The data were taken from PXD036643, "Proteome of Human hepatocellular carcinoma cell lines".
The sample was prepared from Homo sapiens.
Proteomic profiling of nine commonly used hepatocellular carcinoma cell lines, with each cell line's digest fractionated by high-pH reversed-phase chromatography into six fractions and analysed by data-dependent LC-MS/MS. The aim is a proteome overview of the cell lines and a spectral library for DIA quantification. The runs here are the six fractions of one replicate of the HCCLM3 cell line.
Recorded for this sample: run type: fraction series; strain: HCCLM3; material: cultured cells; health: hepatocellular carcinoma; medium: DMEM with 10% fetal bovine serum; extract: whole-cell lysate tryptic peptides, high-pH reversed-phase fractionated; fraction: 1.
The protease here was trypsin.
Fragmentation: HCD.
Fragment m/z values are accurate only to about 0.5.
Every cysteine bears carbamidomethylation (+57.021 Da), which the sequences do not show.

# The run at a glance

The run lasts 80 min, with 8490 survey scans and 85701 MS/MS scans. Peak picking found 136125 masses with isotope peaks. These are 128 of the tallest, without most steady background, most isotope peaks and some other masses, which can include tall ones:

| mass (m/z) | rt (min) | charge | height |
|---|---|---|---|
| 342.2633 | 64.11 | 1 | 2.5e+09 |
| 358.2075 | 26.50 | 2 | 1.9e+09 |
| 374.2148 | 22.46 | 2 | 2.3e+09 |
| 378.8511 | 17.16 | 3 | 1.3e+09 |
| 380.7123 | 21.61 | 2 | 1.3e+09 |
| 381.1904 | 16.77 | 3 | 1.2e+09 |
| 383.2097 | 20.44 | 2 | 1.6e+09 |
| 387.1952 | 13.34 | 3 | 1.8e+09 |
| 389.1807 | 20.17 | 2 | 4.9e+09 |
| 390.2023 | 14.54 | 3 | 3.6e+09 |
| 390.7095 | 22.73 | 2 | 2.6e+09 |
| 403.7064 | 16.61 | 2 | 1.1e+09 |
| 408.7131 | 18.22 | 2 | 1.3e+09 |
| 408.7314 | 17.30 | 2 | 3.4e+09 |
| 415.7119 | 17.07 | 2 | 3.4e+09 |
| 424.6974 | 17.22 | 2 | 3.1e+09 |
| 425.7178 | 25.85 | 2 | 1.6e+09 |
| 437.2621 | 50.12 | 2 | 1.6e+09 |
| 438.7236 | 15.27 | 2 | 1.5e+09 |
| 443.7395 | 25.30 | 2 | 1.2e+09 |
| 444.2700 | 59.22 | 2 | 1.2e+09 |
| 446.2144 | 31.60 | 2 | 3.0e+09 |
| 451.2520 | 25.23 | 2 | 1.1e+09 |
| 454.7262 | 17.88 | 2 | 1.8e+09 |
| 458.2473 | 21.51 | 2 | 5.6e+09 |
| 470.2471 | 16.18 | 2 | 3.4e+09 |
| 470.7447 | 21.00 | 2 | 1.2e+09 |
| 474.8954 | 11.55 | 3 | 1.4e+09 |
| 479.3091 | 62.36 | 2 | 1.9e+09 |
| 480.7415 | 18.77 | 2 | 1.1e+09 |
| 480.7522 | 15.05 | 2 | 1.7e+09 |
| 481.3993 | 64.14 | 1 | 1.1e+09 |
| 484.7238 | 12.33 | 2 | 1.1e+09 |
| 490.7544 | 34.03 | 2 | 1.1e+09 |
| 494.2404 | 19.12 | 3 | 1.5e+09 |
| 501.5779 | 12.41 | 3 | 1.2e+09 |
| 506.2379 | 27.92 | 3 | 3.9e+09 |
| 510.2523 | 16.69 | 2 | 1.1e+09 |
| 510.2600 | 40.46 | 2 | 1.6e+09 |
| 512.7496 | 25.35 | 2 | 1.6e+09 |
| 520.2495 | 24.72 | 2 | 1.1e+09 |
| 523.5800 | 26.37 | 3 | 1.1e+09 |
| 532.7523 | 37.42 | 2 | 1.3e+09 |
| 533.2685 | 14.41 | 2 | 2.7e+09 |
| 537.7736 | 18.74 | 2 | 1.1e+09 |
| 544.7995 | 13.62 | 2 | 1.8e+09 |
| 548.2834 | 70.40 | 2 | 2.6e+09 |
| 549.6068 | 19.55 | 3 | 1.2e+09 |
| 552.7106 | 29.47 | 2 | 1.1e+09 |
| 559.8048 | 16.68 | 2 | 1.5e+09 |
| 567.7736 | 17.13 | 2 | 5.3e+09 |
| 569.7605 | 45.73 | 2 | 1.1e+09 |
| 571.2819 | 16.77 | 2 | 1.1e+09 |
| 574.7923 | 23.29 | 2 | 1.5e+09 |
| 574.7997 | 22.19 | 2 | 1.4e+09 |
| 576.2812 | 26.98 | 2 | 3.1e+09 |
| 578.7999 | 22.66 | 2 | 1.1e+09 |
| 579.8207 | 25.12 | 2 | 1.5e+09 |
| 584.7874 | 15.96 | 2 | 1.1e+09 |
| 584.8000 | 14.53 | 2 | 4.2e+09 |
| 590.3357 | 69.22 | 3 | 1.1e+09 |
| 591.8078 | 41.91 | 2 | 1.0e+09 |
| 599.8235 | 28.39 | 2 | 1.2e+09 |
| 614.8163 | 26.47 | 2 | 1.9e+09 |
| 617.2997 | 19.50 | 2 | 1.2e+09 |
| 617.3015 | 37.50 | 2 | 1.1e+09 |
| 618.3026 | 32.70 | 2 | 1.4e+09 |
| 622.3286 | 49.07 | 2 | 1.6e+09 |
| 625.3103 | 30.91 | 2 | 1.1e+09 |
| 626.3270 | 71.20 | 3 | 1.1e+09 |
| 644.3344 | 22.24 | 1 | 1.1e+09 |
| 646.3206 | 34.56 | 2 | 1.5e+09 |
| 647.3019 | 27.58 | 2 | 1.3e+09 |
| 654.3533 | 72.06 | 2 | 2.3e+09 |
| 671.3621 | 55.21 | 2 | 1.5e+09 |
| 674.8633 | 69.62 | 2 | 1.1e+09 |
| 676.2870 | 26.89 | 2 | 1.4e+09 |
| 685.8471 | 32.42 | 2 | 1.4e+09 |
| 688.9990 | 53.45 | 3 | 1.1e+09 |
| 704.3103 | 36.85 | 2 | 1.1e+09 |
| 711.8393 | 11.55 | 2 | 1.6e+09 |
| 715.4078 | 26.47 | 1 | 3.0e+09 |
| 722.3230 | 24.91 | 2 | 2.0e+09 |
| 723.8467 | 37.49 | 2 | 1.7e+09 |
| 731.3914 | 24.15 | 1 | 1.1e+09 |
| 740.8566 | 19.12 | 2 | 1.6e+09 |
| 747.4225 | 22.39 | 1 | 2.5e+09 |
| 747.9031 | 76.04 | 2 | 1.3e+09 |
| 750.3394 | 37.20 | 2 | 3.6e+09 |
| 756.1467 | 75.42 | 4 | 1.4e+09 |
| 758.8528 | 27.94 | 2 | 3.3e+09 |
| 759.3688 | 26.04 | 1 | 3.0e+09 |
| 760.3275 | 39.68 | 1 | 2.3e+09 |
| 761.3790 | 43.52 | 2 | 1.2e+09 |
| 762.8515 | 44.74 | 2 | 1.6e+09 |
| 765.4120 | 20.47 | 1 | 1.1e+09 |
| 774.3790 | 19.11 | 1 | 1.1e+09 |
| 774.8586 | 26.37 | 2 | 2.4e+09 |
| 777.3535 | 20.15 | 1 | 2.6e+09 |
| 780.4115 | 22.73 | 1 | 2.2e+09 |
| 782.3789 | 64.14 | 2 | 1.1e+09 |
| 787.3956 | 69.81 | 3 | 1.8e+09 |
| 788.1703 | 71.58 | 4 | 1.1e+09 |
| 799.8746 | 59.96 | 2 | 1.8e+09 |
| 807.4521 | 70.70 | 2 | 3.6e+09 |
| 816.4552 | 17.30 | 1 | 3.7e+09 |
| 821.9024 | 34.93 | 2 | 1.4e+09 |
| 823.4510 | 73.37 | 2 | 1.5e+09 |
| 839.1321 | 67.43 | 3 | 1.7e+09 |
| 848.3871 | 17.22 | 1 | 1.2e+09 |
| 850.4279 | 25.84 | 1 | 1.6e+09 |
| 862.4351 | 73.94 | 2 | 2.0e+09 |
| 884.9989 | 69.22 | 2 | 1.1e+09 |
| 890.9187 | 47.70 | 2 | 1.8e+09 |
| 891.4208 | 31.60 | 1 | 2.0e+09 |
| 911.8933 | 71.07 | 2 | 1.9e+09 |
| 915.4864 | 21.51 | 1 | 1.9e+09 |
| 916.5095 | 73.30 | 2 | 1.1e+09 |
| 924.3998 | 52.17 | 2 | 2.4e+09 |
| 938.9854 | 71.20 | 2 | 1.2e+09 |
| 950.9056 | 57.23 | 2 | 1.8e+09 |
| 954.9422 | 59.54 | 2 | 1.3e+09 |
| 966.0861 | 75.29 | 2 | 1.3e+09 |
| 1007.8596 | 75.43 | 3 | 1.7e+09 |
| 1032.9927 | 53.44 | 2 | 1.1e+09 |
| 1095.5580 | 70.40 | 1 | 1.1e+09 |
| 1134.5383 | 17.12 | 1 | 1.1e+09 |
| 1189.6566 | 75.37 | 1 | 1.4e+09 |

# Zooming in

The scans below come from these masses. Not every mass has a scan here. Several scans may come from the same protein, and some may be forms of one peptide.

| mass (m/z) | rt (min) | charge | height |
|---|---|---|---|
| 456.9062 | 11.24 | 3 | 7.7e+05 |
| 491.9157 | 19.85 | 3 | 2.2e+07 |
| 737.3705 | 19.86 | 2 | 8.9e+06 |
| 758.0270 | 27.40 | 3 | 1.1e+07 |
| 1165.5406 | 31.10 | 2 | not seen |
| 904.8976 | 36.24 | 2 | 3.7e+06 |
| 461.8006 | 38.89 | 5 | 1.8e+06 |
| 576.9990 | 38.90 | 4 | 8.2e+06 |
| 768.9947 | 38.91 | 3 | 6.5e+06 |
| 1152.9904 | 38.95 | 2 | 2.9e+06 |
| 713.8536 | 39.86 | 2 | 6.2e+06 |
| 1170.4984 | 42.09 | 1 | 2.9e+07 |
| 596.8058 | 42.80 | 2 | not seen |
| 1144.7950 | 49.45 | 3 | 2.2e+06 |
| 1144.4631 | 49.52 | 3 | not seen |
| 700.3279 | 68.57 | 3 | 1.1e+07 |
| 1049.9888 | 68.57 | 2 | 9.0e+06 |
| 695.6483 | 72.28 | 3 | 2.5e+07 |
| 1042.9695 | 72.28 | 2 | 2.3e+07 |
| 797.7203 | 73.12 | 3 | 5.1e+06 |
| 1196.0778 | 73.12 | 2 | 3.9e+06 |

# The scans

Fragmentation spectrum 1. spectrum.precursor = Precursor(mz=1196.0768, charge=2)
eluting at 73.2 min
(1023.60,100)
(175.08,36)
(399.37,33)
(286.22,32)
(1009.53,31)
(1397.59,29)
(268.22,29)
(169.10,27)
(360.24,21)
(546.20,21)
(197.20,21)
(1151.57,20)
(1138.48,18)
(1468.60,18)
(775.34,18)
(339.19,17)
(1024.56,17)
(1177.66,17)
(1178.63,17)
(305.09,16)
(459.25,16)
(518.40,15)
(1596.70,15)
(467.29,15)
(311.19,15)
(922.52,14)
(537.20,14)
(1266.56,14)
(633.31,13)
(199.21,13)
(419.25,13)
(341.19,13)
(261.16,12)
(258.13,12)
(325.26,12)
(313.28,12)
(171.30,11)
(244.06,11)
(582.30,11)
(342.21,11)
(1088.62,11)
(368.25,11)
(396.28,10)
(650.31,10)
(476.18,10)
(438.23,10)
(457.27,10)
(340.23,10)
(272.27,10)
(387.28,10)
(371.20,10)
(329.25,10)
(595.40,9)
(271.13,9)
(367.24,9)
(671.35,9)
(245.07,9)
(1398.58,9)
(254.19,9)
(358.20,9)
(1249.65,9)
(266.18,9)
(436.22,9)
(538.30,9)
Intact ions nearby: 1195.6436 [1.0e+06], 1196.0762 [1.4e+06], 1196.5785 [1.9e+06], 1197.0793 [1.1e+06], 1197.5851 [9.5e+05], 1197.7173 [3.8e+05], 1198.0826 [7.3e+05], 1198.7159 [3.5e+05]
Top hit: GALGSPVAAAGAAMQESFGCVVANR
How sure: confident
Also possible: none
From: Intracellular hyaluronan-binding protein 4 (HABP4, Q5JVS0)
Peak identities: 175.08 [y1]; 360.24 [y3]; 459.25 [y4]; 775.34 [y7]; 922.52 [y8]; 1009.53 [y9]; 1138.48 [y10]; 1266.56 [y11]; 1397.59 [y12]; 1468.60 [y13]; 1596.70 [y15]; 582.30 [b7]; 368.25 [b5-H2O]; 358.20 [a5]; 271.13 [a4 or y2-H2O]; 1398.58 [y12 M+1]

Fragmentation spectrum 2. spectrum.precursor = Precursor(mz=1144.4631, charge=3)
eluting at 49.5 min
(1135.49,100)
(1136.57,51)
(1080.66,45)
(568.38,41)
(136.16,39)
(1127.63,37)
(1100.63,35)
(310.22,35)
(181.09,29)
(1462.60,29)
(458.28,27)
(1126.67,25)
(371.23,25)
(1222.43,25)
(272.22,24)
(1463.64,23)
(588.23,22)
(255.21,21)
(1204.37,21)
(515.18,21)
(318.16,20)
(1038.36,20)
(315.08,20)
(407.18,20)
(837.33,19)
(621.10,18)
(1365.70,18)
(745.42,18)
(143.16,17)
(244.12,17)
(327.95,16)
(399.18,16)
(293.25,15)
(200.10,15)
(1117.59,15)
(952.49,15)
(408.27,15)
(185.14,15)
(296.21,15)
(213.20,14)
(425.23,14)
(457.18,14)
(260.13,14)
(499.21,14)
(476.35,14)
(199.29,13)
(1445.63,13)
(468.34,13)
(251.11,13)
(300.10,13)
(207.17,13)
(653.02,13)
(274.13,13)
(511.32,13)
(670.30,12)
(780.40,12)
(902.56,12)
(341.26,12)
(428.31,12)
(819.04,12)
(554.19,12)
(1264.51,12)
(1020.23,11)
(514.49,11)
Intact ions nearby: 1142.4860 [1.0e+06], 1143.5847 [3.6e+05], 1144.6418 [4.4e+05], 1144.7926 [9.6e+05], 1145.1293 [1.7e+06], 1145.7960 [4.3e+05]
Top hit: AAGDSGEDSDDSDYENLIDPTEPSNSEYSHSK
How sure: confident
Also possible: none
From: BRISC complex subunit Abraxas 2 (ABRAXAS2, Q15018)
Peak identities: 371.23 [y3]; 458.28 [y4]; 837.33 [y7]; 476.35 [y8^2]; 1038.36 [y9]; 1135.49 [y10]; 568.38 [y10^2]; 1264.51 [y11]; 1462.60 [y13]; 902.56 [y16^2]; 143.16 [b2]; 200.10 [b3]; 315.08 [b4]; 588.23 [b7]; 1020.23 [b11]; 1222.43 [b13]; 1445.63 [y13-NH3]; 1204.37 [b13-H2O]; 136.16 [imm(Y)]; 1136.57 [y10 M+1]; 1463.64 [y13 M+1]

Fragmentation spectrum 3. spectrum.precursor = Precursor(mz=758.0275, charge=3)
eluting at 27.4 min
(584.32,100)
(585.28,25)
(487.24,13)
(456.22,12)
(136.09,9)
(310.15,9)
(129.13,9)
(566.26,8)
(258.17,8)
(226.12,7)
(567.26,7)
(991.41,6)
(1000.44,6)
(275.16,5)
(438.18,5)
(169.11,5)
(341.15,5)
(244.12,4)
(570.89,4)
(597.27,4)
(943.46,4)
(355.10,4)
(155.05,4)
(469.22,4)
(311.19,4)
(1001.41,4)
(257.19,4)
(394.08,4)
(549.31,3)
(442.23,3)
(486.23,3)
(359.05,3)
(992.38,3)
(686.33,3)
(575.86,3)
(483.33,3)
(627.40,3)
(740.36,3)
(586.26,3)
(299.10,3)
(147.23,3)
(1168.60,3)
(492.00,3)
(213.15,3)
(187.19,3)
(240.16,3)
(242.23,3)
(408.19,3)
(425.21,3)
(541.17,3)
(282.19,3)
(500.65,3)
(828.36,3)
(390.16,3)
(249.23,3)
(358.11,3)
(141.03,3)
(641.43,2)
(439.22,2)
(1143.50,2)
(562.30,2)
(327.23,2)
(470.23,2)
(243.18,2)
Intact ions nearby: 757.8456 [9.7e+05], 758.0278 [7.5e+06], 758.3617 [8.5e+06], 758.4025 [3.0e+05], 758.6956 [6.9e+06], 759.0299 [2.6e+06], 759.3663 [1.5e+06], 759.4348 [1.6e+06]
Top hit: KNDKEAAGEGPALYEDPPDQK
How sure: confident
Also possible: none
From: DNA repair nuclease/redox regulator APEX1 (APEX1, P27695)
Peak identities: 147.23 [y1]; 275.16 [y2]; 390.16 [y3]; 487.24 [y4]; 584.32 [y5]; 828.36 [y7]; 991.41 [y8]; 358.11 [b3]; 486.23 [b4]; 686.33 [b6]; 943.46 [b9]; 1000.44 [b10]; 549.31 [b11^2]; 1168.60 [b12]; 641.43 [b13^2]; 129.13 [y1-H2O]; 257.19 [y2-H2O]; 258.17 [y2-NH3]; 566.26 [y5-H2O]; 226.12 [b2-NH3]; 341.15 [b3-NH3]; 597.27 [b5-H2O]; 740.36 [b7-NH3]; 136.09 [imm(Y)]; 585.28 [y5 M+1]; 992.38 [y8 M+1]; 1001.41 [b10 M+1]

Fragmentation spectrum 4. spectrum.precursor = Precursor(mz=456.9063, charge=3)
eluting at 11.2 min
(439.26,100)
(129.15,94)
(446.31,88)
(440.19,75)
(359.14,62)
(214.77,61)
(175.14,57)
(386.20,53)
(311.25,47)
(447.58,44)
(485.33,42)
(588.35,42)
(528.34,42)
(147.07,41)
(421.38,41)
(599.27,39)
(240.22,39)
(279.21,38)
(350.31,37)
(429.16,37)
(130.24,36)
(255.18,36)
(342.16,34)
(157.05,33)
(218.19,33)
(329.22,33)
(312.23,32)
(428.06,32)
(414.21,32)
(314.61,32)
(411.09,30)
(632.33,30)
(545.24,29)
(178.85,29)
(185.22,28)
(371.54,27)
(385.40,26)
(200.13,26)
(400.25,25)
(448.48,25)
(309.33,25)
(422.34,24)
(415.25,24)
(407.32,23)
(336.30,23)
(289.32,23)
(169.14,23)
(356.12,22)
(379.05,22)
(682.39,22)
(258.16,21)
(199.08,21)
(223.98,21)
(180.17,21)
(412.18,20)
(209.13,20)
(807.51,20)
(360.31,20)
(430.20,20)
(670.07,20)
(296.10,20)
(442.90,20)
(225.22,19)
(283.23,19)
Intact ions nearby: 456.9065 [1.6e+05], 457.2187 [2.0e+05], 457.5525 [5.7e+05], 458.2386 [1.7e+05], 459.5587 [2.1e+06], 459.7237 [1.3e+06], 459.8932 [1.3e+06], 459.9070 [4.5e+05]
Top hit: RRDEAAAAAGAGPR
How sure: confident
Also possible: none
From: Intracellular hyaluronan-binding protein 4 (HABP4, Q5JVS0)
Peak identities: 175.14 [y1]; 329.22 [y3]; 400.25 [y4]; 528.34 [y6]; 599.27 [y7]; 371.54 [y9^2]; 428.06 [b3]; 214.77 [b3^2]; 279.21 [b4^2]; 350.31 [b6^2]; 386.20 [b7^2]; 421.38 [b8^2]; 485.33 [b10^2]; 311.25 [y3-H2O]; 439.26 [y5-H2O]; 296.10 [b2-NH3]; 682.39 [b6-NH3]; 129.15 [a1]; 157.05 [y1-H2O or b2^2]

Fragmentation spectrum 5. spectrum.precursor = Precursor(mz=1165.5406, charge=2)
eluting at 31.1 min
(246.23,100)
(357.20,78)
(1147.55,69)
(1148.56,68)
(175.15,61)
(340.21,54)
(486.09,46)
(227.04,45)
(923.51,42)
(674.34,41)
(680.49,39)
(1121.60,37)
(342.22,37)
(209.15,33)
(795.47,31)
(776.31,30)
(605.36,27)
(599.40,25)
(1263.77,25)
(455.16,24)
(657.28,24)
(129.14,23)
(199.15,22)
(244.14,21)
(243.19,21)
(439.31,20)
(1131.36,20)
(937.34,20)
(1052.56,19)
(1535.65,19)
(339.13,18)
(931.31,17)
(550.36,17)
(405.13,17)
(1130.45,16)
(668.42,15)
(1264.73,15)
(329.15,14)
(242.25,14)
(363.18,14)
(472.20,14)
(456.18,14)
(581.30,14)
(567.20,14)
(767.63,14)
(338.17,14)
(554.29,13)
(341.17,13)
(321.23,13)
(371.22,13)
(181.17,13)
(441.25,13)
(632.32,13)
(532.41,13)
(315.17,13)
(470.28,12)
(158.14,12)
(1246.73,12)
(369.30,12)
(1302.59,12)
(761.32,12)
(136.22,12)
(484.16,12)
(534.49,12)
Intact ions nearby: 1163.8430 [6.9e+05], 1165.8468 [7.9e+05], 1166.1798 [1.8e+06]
Top hit: KLDPEIVPEEKDCGDAEGNSK
How sure: probable
Also possible: none
From: mRNA cap guanine-N(7) methyltransferase (RNMT, O43148)
Peak identities: 405.13 [y4]; 534.49 [y5]; 605.36 [y6]; 937.34 [y9]; 1052.56 [y10]; 1535.65 [y14]; 242.25 [b2]; 357.20 [b3]; 795.47 [b7]; 129.14 [y1-H2O]; 339.13 [b3-H2O]; 340.21 [b3-NH3]; 329.15 [a3]; 668.42 [a6]

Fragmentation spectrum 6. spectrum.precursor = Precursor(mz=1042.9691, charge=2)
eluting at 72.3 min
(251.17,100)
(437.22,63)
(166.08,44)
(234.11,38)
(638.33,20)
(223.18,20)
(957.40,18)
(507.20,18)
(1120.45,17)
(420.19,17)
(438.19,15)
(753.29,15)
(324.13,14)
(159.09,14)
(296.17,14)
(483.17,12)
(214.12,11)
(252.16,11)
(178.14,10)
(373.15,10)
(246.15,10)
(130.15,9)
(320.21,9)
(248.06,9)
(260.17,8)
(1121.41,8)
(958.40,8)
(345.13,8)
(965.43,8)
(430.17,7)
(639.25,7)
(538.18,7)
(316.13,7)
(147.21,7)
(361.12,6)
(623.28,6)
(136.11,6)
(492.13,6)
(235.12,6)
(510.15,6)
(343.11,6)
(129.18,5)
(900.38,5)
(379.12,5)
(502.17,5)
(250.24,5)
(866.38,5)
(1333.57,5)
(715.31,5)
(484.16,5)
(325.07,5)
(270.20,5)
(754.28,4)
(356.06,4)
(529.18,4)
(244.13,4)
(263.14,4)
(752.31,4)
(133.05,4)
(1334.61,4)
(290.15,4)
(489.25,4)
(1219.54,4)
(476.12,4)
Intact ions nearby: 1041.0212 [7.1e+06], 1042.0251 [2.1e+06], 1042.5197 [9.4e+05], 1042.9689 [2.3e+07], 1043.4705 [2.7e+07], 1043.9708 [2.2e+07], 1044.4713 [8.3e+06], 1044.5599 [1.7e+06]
Top hit: IHWWENVYGFDMSCIK
How sure: confident
Also possible: none
From: Protein arginine N-methyltransferase 1 (PRMT1, Q99873)
Peak identities: 147.21 [y1]; 260.17 [y2]; 420.19 [y3]; 507.20 [y4]; 638.33 [y5]; 753.29 [y6]; 900.38 [y7]; 957.40 [y8]; 1120.45 [y9]; 1219.54 [y10]; 1333.57 [y11]; 251.17 [b2]; 437.22 [b3]; 623.28 [b4]; 752.31 [b5]; 866.38 [b6]; 965.43 [b7]; 130.15 [y1-NH3]; 489.25 [y4-H2O]; 234.11 [b2-NH3]; 223.18 [a2]; 136.11 [imm(Y)]; 159.09 [imm(W)]; 438.19 [b3 M+1]; 639.25 [y5 M+1]; 754.28 [y6 M+1]; 958.40 [y8 M+1]; 1121.41 [y9 M+1]; 1334.61 [y11 M+1]

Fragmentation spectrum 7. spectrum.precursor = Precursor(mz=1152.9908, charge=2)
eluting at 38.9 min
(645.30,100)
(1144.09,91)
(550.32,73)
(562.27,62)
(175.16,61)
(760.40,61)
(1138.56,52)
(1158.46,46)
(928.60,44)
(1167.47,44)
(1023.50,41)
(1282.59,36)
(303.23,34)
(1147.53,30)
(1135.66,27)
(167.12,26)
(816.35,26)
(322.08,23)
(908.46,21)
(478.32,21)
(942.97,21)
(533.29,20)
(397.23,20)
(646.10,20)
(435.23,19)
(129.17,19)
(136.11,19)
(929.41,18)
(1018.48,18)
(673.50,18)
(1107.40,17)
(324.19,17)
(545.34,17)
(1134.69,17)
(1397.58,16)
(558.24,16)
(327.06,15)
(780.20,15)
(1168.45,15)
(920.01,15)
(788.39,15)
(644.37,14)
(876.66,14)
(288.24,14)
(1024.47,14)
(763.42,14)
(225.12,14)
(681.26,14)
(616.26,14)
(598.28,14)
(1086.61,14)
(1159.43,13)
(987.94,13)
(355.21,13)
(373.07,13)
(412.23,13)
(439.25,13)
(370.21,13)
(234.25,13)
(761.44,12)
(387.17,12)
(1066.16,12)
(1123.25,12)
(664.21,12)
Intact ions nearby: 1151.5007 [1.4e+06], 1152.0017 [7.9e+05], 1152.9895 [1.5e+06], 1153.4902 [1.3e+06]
Top hit: YRDDMVKDDYEDDSHVFR
How sure: confident
Also possible: none
From: Intracellular hyaluronan-binding protein 4 (HABP4, Q5JVS0)
Peak identities: 175.16 [y1]; 322.08 [y2]; 558.24 [y4]; 645.30 [y5]; 760.40 [y6]; 1167.47 [y9]; 1282.59 [y10]; 1397.58 [y11]; 435.23 [b3]; 550.32 [b4]; 681.26 [b5]; 908.46 [b7]; 1023.50 [b8]; 1138.56 [b9]; 942.97 [b15^2]; 1066.16 [b17^2]; 303.23 [b2-NH3]; 533.29 [b4-NH3]; 664.21 [b5-NH3]; 763.42 [b6-NH3 or y12^2]; 1144.09 [precursor-H2O^2]; 646.10 [y5 M+1]; 761.44 [y6 M+1]; 1024.47 [b8 M+1]; 1168.45 [y9 M+1]

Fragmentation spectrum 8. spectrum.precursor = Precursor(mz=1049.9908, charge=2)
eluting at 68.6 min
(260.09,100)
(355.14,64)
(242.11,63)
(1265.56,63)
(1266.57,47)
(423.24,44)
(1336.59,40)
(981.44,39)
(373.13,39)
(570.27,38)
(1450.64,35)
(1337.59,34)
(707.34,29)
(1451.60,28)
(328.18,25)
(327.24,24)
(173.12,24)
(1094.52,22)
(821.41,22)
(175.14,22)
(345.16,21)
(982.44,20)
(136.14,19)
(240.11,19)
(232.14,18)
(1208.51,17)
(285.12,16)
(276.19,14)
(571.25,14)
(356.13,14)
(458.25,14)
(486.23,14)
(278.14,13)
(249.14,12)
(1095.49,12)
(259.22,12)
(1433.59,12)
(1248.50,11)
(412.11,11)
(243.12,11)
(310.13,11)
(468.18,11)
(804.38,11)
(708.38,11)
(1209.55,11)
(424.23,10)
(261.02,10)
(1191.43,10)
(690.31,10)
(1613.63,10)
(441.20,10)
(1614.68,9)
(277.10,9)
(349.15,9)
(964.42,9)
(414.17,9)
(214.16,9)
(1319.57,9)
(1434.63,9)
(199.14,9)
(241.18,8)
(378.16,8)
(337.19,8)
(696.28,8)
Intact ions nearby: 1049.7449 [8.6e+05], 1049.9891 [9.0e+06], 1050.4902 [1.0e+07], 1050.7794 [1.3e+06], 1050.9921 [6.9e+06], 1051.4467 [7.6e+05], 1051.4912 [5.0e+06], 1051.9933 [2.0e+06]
Top hit: DGSLLYNAGNICNHFFTR
How sure: confident
Also possible: none
From: UDP-N-acetylhexosamine pyrophosphorylase-like protein 1 (UAP1L1, Q3KQV9)
Peak identities: 175.14 [y1]; 276.19 [y2]; 423.24 [y3]; 570.27 [y4]; 707.34 [y5]; 821.41 [y6]; 981.44 [y7]; 1094.52 [y8]; 1208.51 [y9]; 1265.56 [y10]; 1336.59 [y11]; 1450.64 [y12]; 1613.63 [y13]; 173.12 [b2]; 260.09 [b3]; 373.13 [b4]; 486.23 [b5]; 259.22 [y2-NH3]; 690.31 [y5-NH3]; 804.38 [y6-NH3]; 1319.57 [y11-NH3]; 242.11 [b3-H2O]; 355.14 [b4-H2O]; 468.18 [b5-H2O]; 232.14 [a3]; 345.16 [a4]; 458.25 [a5]; 964.42 [y7-NH3 or y16^2]; 136.14 [imm(Y)]; 356.13 [b4-H2O M+1]; 424.23 [y3 M+1]; 571.25 [y4 M+1]; 708.38 [y5 M+1]; 982.44 [y7 M+1]; 1095.49 [y8 M+1]; 1209.55 [y9 M+1]; 1266.57 [y10 M+1]; 1337.59 [y11 M+1]; 1451.60 [y12 M+1]; 1614.68 [y13 M+1]

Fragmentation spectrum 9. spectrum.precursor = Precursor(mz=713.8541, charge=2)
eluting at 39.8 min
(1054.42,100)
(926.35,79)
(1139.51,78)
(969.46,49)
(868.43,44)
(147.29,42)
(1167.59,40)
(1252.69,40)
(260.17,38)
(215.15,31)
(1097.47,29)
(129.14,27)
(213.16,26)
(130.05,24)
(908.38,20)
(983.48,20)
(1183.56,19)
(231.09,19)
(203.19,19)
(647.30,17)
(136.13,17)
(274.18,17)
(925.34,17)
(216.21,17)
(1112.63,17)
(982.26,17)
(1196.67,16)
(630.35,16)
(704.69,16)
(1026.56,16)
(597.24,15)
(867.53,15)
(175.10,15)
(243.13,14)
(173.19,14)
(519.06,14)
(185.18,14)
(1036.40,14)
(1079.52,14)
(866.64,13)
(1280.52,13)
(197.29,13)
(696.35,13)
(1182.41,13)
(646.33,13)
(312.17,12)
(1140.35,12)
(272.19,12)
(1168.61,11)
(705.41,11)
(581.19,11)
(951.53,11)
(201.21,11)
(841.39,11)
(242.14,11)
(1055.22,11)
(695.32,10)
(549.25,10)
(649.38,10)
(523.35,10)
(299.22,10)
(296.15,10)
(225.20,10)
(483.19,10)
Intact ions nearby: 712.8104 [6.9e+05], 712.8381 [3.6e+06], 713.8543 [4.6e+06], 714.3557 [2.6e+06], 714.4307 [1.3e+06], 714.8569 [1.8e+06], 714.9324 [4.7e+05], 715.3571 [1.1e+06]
Top hit: ETVQTTEDQILK and a sodium ion in place of a proton (+21.982 Da), position not fixed by the fragments
How sure: probable
Also possible: none
From: Vinculin (VCL, P18206)
Peak identities: 147.29 [y1]; 260.17 [y2]; 868.43 [y7]; 969.46 [y8]; 1097.47 [y9]; 549.25 [y9^2]; 1196.67 [y10]; 649.38 [y11^2]; 231.09 [b2]; 926.35 [b8]; 1054.42 [b9]; 1167.59 [b10]; 1280.52 [b11]; 129.14 [y1-H2O]; 242.14 [y2-H2O]; 243.13 [y2-NH3]; 1079.52 [y9-H2O]; 213.16 [b2-H2O]; 312.17 [b3-H2O]; 908.38 [b8-H2O]; 1036.40 [b9-H2O]; 203.19 [a2]; 1139.51 [a10]; 704.69 [precursor-H2O^2]; 1168.61 [b10 M+1]

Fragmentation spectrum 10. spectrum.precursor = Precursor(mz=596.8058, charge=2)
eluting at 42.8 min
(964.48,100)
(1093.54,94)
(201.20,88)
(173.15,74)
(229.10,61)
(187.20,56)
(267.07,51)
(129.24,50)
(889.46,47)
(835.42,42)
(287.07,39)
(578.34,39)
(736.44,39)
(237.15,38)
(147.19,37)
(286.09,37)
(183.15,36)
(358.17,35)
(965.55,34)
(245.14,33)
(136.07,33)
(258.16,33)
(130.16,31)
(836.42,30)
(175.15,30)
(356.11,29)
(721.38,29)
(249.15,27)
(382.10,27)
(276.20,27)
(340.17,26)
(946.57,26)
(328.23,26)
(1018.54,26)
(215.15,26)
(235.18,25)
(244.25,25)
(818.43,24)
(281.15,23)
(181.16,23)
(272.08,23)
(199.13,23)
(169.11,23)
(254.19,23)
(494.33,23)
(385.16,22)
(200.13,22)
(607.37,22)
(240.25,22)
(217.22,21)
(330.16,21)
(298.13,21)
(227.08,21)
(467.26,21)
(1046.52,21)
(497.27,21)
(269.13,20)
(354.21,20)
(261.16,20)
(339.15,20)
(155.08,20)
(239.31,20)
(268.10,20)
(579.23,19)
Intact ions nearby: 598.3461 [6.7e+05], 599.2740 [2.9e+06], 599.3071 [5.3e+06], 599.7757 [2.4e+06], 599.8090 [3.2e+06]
Top hit: VEEVELPVEK plus a sodium ion in place of a proton (+21.982 Da), site not determined
How sure: probable
Also possible: none
From: Protein arginine N-methyltransferase 1 (PRMT1, Q99873) (or a close relative)
Peak identities: 147.19 [y1]; 276.20 [y2]; 736.44 [y6]; 835.42 [y7]; 964.48 [y8]; 1093.54 [y9]; 229.10 [b2]; 358.17 [b3]; 721.38 [b6]; 818.43 [b7]; 1046.52 [b9]; 340.17 [b3-H2O]; 201.20 [a2]; 330.16 [a3]; 1018.54 [a9]; 965.55 [y8 M+1]

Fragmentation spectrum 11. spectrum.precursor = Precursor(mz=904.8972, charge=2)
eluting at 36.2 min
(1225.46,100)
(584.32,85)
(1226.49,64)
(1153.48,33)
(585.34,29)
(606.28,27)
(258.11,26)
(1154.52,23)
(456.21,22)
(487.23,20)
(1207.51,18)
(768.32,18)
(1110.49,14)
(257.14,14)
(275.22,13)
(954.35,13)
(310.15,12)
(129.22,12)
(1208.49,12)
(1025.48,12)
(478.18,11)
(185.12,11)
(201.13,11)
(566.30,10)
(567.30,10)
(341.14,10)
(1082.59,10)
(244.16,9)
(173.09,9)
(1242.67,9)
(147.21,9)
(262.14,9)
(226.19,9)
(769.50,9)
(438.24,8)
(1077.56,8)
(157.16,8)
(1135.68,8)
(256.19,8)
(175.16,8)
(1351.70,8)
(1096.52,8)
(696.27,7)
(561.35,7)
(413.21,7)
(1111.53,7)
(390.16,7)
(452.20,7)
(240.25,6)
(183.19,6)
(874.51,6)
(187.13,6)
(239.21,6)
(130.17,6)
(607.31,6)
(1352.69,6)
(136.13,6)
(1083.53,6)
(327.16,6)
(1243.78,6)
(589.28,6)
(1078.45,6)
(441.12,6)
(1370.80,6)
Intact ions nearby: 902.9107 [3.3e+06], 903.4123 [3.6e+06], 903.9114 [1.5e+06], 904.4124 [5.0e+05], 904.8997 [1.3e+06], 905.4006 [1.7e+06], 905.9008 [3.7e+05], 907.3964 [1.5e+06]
Relative to scan 3, the neutral mass is about 463.28 Da lighter. Shared peaks include scan 3's y1, y2, y3, y4 and y5.
Top hit: EAAGEGPALYEDPPDQK and a sodium ion in place of a proton (+21.982 Da), position not fixed by the fragments
How sure: probable
Also possible: none
From: DNA repair nuclease/redox regulator APEX1 (APEX1, P27695)
Peak identities: 147.21 [y1]; 275.22 [y2]; 390.16 [y3]; 487.23 [y4]; 584.32 [y5]; 1351.70 [y12]; 201.13 [b2]; 1110.49 [b11]; 1225.46 [b12]; 257.14 [y2-H2O]; 258.11 [y2-NH3]; 566.30 [y5-H2O]; 183.19 [b2-H2O]; 1207.51 [b12-H2O]; 173.09 [a2]; 244.16 [a3]; 136.13 [imm(Y)]; 585.34 [y5 M+1]; 1111.53 [b11 M+1]; 1208.49 [b12-H2O M+1]; 1226.49 [b12 M+1]; 1352.69 [y12 M+1]

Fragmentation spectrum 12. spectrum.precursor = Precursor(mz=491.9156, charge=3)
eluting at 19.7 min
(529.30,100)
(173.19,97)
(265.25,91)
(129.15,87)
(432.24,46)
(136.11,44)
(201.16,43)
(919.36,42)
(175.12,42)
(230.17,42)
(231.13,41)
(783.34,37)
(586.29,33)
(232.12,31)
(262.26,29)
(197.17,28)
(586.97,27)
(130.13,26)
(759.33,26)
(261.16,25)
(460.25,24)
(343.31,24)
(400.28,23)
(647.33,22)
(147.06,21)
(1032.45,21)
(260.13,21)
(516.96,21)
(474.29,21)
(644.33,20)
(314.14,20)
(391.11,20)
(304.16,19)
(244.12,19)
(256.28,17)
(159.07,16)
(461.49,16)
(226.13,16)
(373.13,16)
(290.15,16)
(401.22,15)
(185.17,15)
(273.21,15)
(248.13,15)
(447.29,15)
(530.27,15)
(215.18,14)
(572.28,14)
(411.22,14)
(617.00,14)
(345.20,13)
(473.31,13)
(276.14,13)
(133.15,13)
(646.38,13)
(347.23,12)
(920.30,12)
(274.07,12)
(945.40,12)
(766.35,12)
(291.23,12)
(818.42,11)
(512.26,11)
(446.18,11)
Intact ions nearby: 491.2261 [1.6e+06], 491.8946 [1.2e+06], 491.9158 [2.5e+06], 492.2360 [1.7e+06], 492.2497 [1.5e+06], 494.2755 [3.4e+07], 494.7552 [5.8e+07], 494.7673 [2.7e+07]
Top hit: KIAELCDDPKER
How sure: confident
Also possible: none
From: Vinculin (VCL, P18206)
Peak identities: 175.12 [y1]; 304.16 [y2]; 432.24 [y3]; 529.30 [y4]; 265.25 [y4^2]; 644.33 [y5]; 759.33 [y6]; 919.36 [y7]; 460.25 [y7^2]; 1032.45 [y8]; 516.96 [y8^2]; 617.00 [y10^2]; 945.40 [b8]; 473.31 [b8^2]; 586.29 [b10^2]; 512.26 [y4-NH3]; 530.27 [y4 M+1]; 920.30 [y7 M+1]

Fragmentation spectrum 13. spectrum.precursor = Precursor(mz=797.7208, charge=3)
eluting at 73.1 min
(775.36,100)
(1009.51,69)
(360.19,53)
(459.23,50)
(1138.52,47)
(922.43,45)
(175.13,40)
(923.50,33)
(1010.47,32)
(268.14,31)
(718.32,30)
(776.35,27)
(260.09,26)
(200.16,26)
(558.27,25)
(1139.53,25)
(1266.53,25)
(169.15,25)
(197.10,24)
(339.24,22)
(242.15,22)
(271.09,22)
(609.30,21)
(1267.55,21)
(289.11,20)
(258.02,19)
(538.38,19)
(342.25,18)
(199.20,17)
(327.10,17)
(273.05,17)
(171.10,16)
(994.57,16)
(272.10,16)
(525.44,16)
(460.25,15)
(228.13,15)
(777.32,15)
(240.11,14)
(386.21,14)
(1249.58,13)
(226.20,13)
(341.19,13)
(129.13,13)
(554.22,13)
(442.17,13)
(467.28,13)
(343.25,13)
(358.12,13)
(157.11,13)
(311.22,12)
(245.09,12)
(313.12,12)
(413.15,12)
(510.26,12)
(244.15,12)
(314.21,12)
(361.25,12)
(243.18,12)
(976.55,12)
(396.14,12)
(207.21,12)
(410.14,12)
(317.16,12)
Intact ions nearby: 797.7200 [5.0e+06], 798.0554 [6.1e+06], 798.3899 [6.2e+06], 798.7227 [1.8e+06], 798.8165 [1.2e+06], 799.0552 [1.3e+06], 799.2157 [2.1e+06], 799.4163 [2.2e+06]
Same neutral mass as scan 1, in a different charge state and at about the same time. Shared peaks include scan 1's y1, y3, y4, y7, y8, y9, y10 and y11.
Top hit: GALGSPVAAAGAAMQESFGCVVANR
How sure: confident
Also possible: none
From: Intracellular hyaluronan-binding protein 4 (HABP4, Q5JVS0)
Peak identities: 175.13 [y1]; 289.11 [y2]; 360.19 [y3]; 459.23 [y4]; 558.27 [y5]; 718.32 [y6]; 775.36 [y7]; 922.43 [y8]; 1009.51 [y9]; 1138.52 [y10]; 1266.53 [y11]; 129.13 [b2]; 242.15 [b3]; 386.21 [b5]; 157.11 [y1-H2O]; 442.17 [y4-NH3]; 1249.58 [y11-NH3]; 976.55 [b13-H2O]; 554.22 [b14-H2O^2 or a7]; 994.57 [b13 or y20-H2O^2]; 361.25 [y3 M+1]; 460.25 [y4 M+1]; 776.35 [y7 M+1]; 1010.47 [y9 M+1]; 1139.53 [y10 M+1]; 1267.55 [y11 M+1]

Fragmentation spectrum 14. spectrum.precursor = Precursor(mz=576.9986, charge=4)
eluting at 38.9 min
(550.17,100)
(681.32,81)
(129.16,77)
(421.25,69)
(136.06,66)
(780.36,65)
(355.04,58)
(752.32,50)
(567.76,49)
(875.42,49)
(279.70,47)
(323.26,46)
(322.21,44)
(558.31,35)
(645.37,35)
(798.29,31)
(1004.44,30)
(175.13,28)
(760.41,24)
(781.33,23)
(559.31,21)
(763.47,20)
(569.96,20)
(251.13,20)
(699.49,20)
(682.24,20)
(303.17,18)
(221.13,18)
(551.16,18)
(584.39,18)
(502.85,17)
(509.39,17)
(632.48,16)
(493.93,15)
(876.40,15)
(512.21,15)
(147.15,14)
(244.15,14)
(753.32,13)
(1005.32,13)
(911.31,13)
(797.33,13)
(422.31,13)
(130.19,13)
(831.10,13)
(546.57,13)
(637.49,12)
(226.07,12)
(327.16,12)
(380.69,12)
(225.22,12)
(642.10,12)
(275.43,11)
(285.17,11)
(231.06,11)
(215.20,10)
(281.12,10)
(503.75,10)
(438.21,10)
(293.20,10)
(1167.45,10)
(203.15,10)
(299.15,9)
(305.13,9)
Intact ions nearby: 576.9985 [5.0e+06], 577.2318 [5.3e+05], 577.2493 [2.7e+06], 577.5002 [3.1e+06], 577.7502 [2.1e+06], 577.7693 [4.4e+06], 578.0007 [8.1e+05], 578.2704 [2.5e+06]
The same neutral mass as scan 7, at another charge and at about the same time. Shared peaks include scan 7's b4, b5, y1, y2, y4, y5, y6 and y9.
Top hit: YRDDMVKDDYEDDSHVFR
How sure: confident
Also possible: none
From: Intracellular hyaluronan-binding protein 4 (HABP4, Q5JVS0)
Peak identities: 175.13 [y1]; 322.21 [y2]; 421.25 [y3]; 558.31 [y4]; 279.70 [y4^2]; 645.37 [y5]; 323.26 [y5^2]; 760.41 [y6]; 380.69 [y6^2]; 875.42 [y7]; 438.21 [y7^2]; 1004.44 [y8]; 502.85 [y8^2]; 1167.45 [y9]; 584.39 [y9^2]; 699.49 [y11^2]; 763.47 [y12^2]; 509.39 [y12^3]; 550.17 [b4]; 681.32 [b5]; 780.36 [b6]; 512.21 [b8^2]; 569.96 [b9^2]; 831.10 [b13^2]; 305.13 [y2-NH3]; 303.17 [b2-NH3]; 752.32 [a6]; 136.06 [imm(Y)]; 422.31 [y3 M+1]; 551.16 [b4 M+1]; 682.24 [b5 M+1]; 781.33 [b6 M+1]; 876.40 [y7 M+1]; 1005.32 [y8 M+1]

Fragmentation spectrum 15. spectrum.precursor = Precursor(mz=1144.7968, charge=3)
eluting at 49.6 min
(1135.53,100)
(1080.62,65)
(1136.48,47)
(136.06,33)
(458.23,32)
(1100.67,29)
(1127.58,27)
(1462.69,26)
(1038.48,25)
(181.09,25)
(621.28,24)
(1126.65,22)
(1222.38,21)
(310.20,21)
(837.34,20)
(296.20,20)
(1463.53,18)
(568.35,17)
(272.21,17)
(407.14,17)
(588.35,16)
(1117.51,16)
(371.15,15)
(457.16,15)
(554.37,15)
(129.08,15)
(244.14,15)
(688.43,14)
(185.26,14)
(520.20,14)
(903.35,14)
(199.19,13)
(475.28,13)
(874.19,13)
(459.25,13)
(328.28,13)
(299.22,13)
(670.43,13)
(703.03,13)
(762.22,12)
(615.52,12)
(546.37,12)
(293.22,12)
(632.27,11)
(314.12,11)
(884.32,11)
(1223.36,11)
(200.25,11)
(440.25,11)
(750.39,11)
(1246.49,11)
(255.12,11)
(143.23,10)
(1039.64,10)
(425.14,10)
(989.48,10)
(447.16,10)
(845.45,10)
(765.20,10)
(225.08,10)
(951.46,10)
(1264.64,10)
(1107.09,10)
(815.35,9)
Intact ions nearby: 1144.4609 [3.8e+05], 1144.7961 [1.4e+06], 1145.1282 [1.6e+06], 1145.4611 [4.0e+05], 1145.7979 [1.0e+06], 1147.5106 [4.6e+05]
Top hit: AAGDSGEDSDDSDYENLIDPTEPSNSEYSHSK picked at isotope +1
How sure: confident
Also possible: none
From: BRISC complex subunit Abraxas 2 (ABRAXAS2, Q15018)
Peak identities: 371.15 [y3]; 458.23 [y4]; 621.28 [y5]; 750.39 [y6]; 837.34 [y7]; 951.46 [y8]; 1038.48 [y9]; 1135.53 [y10]; 568.35 [y10^2]; 1462.69 [y13]; 588.35 [b7]; 1222.38 [b13]; 129.08 [y1-H2O]; 440.25 [y4-H2O]; 1117.51 [y10-H2O]; 1246.49 [y11-H2O]; 136.06 [imm(Y)]; 1039.64 [y9 M+1]; 1136.48 [y10 M+1]; 1223.36 [b13 M+1]; 1463.53 [y13 M+1]

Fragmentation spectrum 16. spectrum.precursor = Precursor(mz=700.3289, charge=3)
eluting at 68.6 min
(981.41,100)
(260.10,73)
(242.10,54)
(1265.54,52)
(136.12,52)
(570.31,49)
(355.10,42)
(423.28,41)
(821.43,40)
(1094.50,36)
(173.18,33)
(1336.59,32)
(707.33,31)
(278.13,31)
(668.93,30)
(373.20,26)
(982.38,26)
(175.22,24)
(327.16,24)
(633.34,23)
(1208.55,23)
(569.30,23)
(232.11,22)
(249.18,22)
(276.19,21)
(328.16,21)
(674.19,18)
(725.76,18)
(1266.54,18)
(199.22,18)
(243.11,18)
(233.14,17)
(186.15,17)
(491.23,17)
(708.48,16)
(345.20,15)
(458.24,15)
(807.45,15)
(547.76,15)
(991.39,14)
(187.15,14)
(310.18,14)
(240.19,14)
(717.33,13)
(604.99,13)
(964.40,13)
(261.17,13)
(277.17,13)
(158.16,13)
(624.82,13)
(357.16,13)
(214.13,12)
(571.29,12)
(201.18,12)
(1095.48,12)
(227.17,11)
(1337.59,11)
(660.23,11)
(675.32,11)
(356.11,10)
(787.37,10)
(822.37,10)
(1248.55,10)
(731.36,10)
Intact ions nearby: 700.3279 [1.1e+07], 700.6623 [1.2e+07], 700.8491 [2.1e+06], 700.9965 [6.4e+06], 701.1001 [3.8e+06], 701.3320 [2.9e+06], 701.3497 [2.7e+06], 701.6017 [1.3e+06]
Same neutral mass as scan 8, in a different charge state and at about the same time. Shared peaks include that scan's y4, y5, y6, y7, y8, y9, y10 and y11.
Top hit: DGSLLYNAGNICNHFFTR
How sure: confident
Also possible: none
From: UDP-N-acetylhexosamine pyrophosphorylase-like protein 1 (UAP1L1, Q3KQV9)
Peak identities: 175.22 [y1]; 276.19 [y2]; 423.28 [y3]; 570.31 [y4]; 707.33 [y5]; 821.43 [y6]; 981.41 [y7]; 491.23 [y7^2]; 1094.50 [y8]; 547.76 [y8^2]; 1208.55 [y9]; 604.99 [y9^2]; 1265.54 [y10]; 633.34 [y10^2]; 1336.59 [y11]; 668.93 [y11^2]; 725.76 [y12^2]; 807.45 [y13^2]; 173.18 [b2]; 260.10 [b3]; 373.20 [b4]; 1248.55 [y10-NH3]; 242.10 [b3-H2O]; 355.10 [b4-H2O]; 232.11 [a3]; 345.20 [a4]; 458.24 [a5]; 964.40 [y7-NH3 or y16^2]; 136.12 [imm(Y)]; 356.11 [b4-H2O M+1]; 571.29 [y4 M+1]; 708.48 [y5 M+1]; 822.37 [y6 M+1]; 982.38 [y7 M+1]; 1095.48 [y8 M+1]; 1266.54 [y10 M+1]; 1337.59 [y11 M+1]

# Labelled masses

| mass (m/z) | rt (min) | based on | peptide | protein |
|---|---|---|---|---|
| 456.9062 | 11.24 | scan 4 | RRDEAAAAAGAGPR | HABP4 |
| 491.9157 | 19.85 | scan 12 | KIAELCDDPKER | VCL |
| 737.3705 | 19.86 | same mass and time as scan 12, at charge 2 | KIAELCDDPKER | VCL |
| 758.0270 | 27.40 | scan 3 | KNDKEAAGEGPALYEDPPDQK | APEX1 |
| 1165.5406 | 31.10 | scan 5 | KLDPEIVPEEKDCGDAEGNSK | RNMT |
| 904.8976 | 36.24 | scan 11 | EAAGEGPALYEDPPDQK + a sodium ion in place of a proton (+21.982 Da) (site open) | APEX1 |
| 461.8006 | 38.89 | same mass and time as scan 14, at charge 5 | YRDDMVKDDYEDDSHVFR | HABP4 |
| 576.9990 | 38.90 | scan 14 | YRDDMVKDDYEDDSHVFR | HABP4 |
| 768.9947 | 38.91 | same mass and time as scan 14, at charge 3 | YRDDMVKDDYEDDSHVFR | HABP4 |
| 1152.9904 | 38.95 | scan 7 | YRDDMVKDDYEDDSHVFR | HABP4 |
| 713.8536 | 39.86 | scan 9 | ETVQTTEDQILK and a sodium ion in place of a proton (+21.982 Da), position not fixed by the fragments | VCL |
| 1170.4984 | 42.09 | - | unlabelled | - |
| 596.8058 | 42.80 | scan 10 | VEEVELPVEK and a sodium ion in place of a proton (+21.982 Da), position not fixed by the fragments | PRMT1 (or a close relative) |
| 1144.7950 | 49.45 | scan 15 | AAGDSGEDSDDSDYENLIDPTEPSNSEYSHSK picked at isotope +1 | ABRAXAS2 |
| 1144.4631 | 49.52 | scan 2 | AAGDSGEDSDDSDYENLIDPTEPSNSEYSHSK | ABRAXAS2 |
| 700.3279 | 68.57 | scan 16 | DGSLLYNAGNICNHFFTR | UAP1L1 |
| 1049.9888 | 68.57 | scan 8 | DGSLLYNAGNICNHFFTR | UAP1L1 |
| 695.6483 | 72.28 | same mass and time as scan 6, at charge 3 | IHWWENVYGFDMSCIK | PRMT1 |
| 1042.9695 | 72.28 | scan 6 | IHWWENVYGFDMSCIK | PRMT1 |
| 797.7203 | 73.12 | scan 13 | GALGSPVAAAGAAMQESFGCVVANR | HABP4 |
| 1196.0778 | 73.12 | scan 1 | GALGSPVAAAGAAMQESFGCVVANR | HABP4 |

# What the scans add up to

- Scans 1, 4, 7, 13 and 14: 3 peptides of Intracellular hyaluronan-binding protein 4 (HABP4, Q5JVS0). These scans cover residues 3-27, 57-70 and 330-347 of its 413 residues.
- Scans 3 and 11: 2 peptides of DNA repair nuclease/redox regulator APEX1 (APEX1, P27695). These scans cover residues 32-52 of its 318 residues.
- Scans 6 and 10: 2 peptides of Protein arginine N-methyltransferase 1 (PRMT1, Q99873). These scans cover residues 146-155 and 213-228 of its 371 residues. 1 of the peptides could also come from a close relative.
- Scans 9 and 12: 2 peptides of Vinculin (VCL, P18206). These scans cover residues 60-71 and 417-428 of its 1134 residues.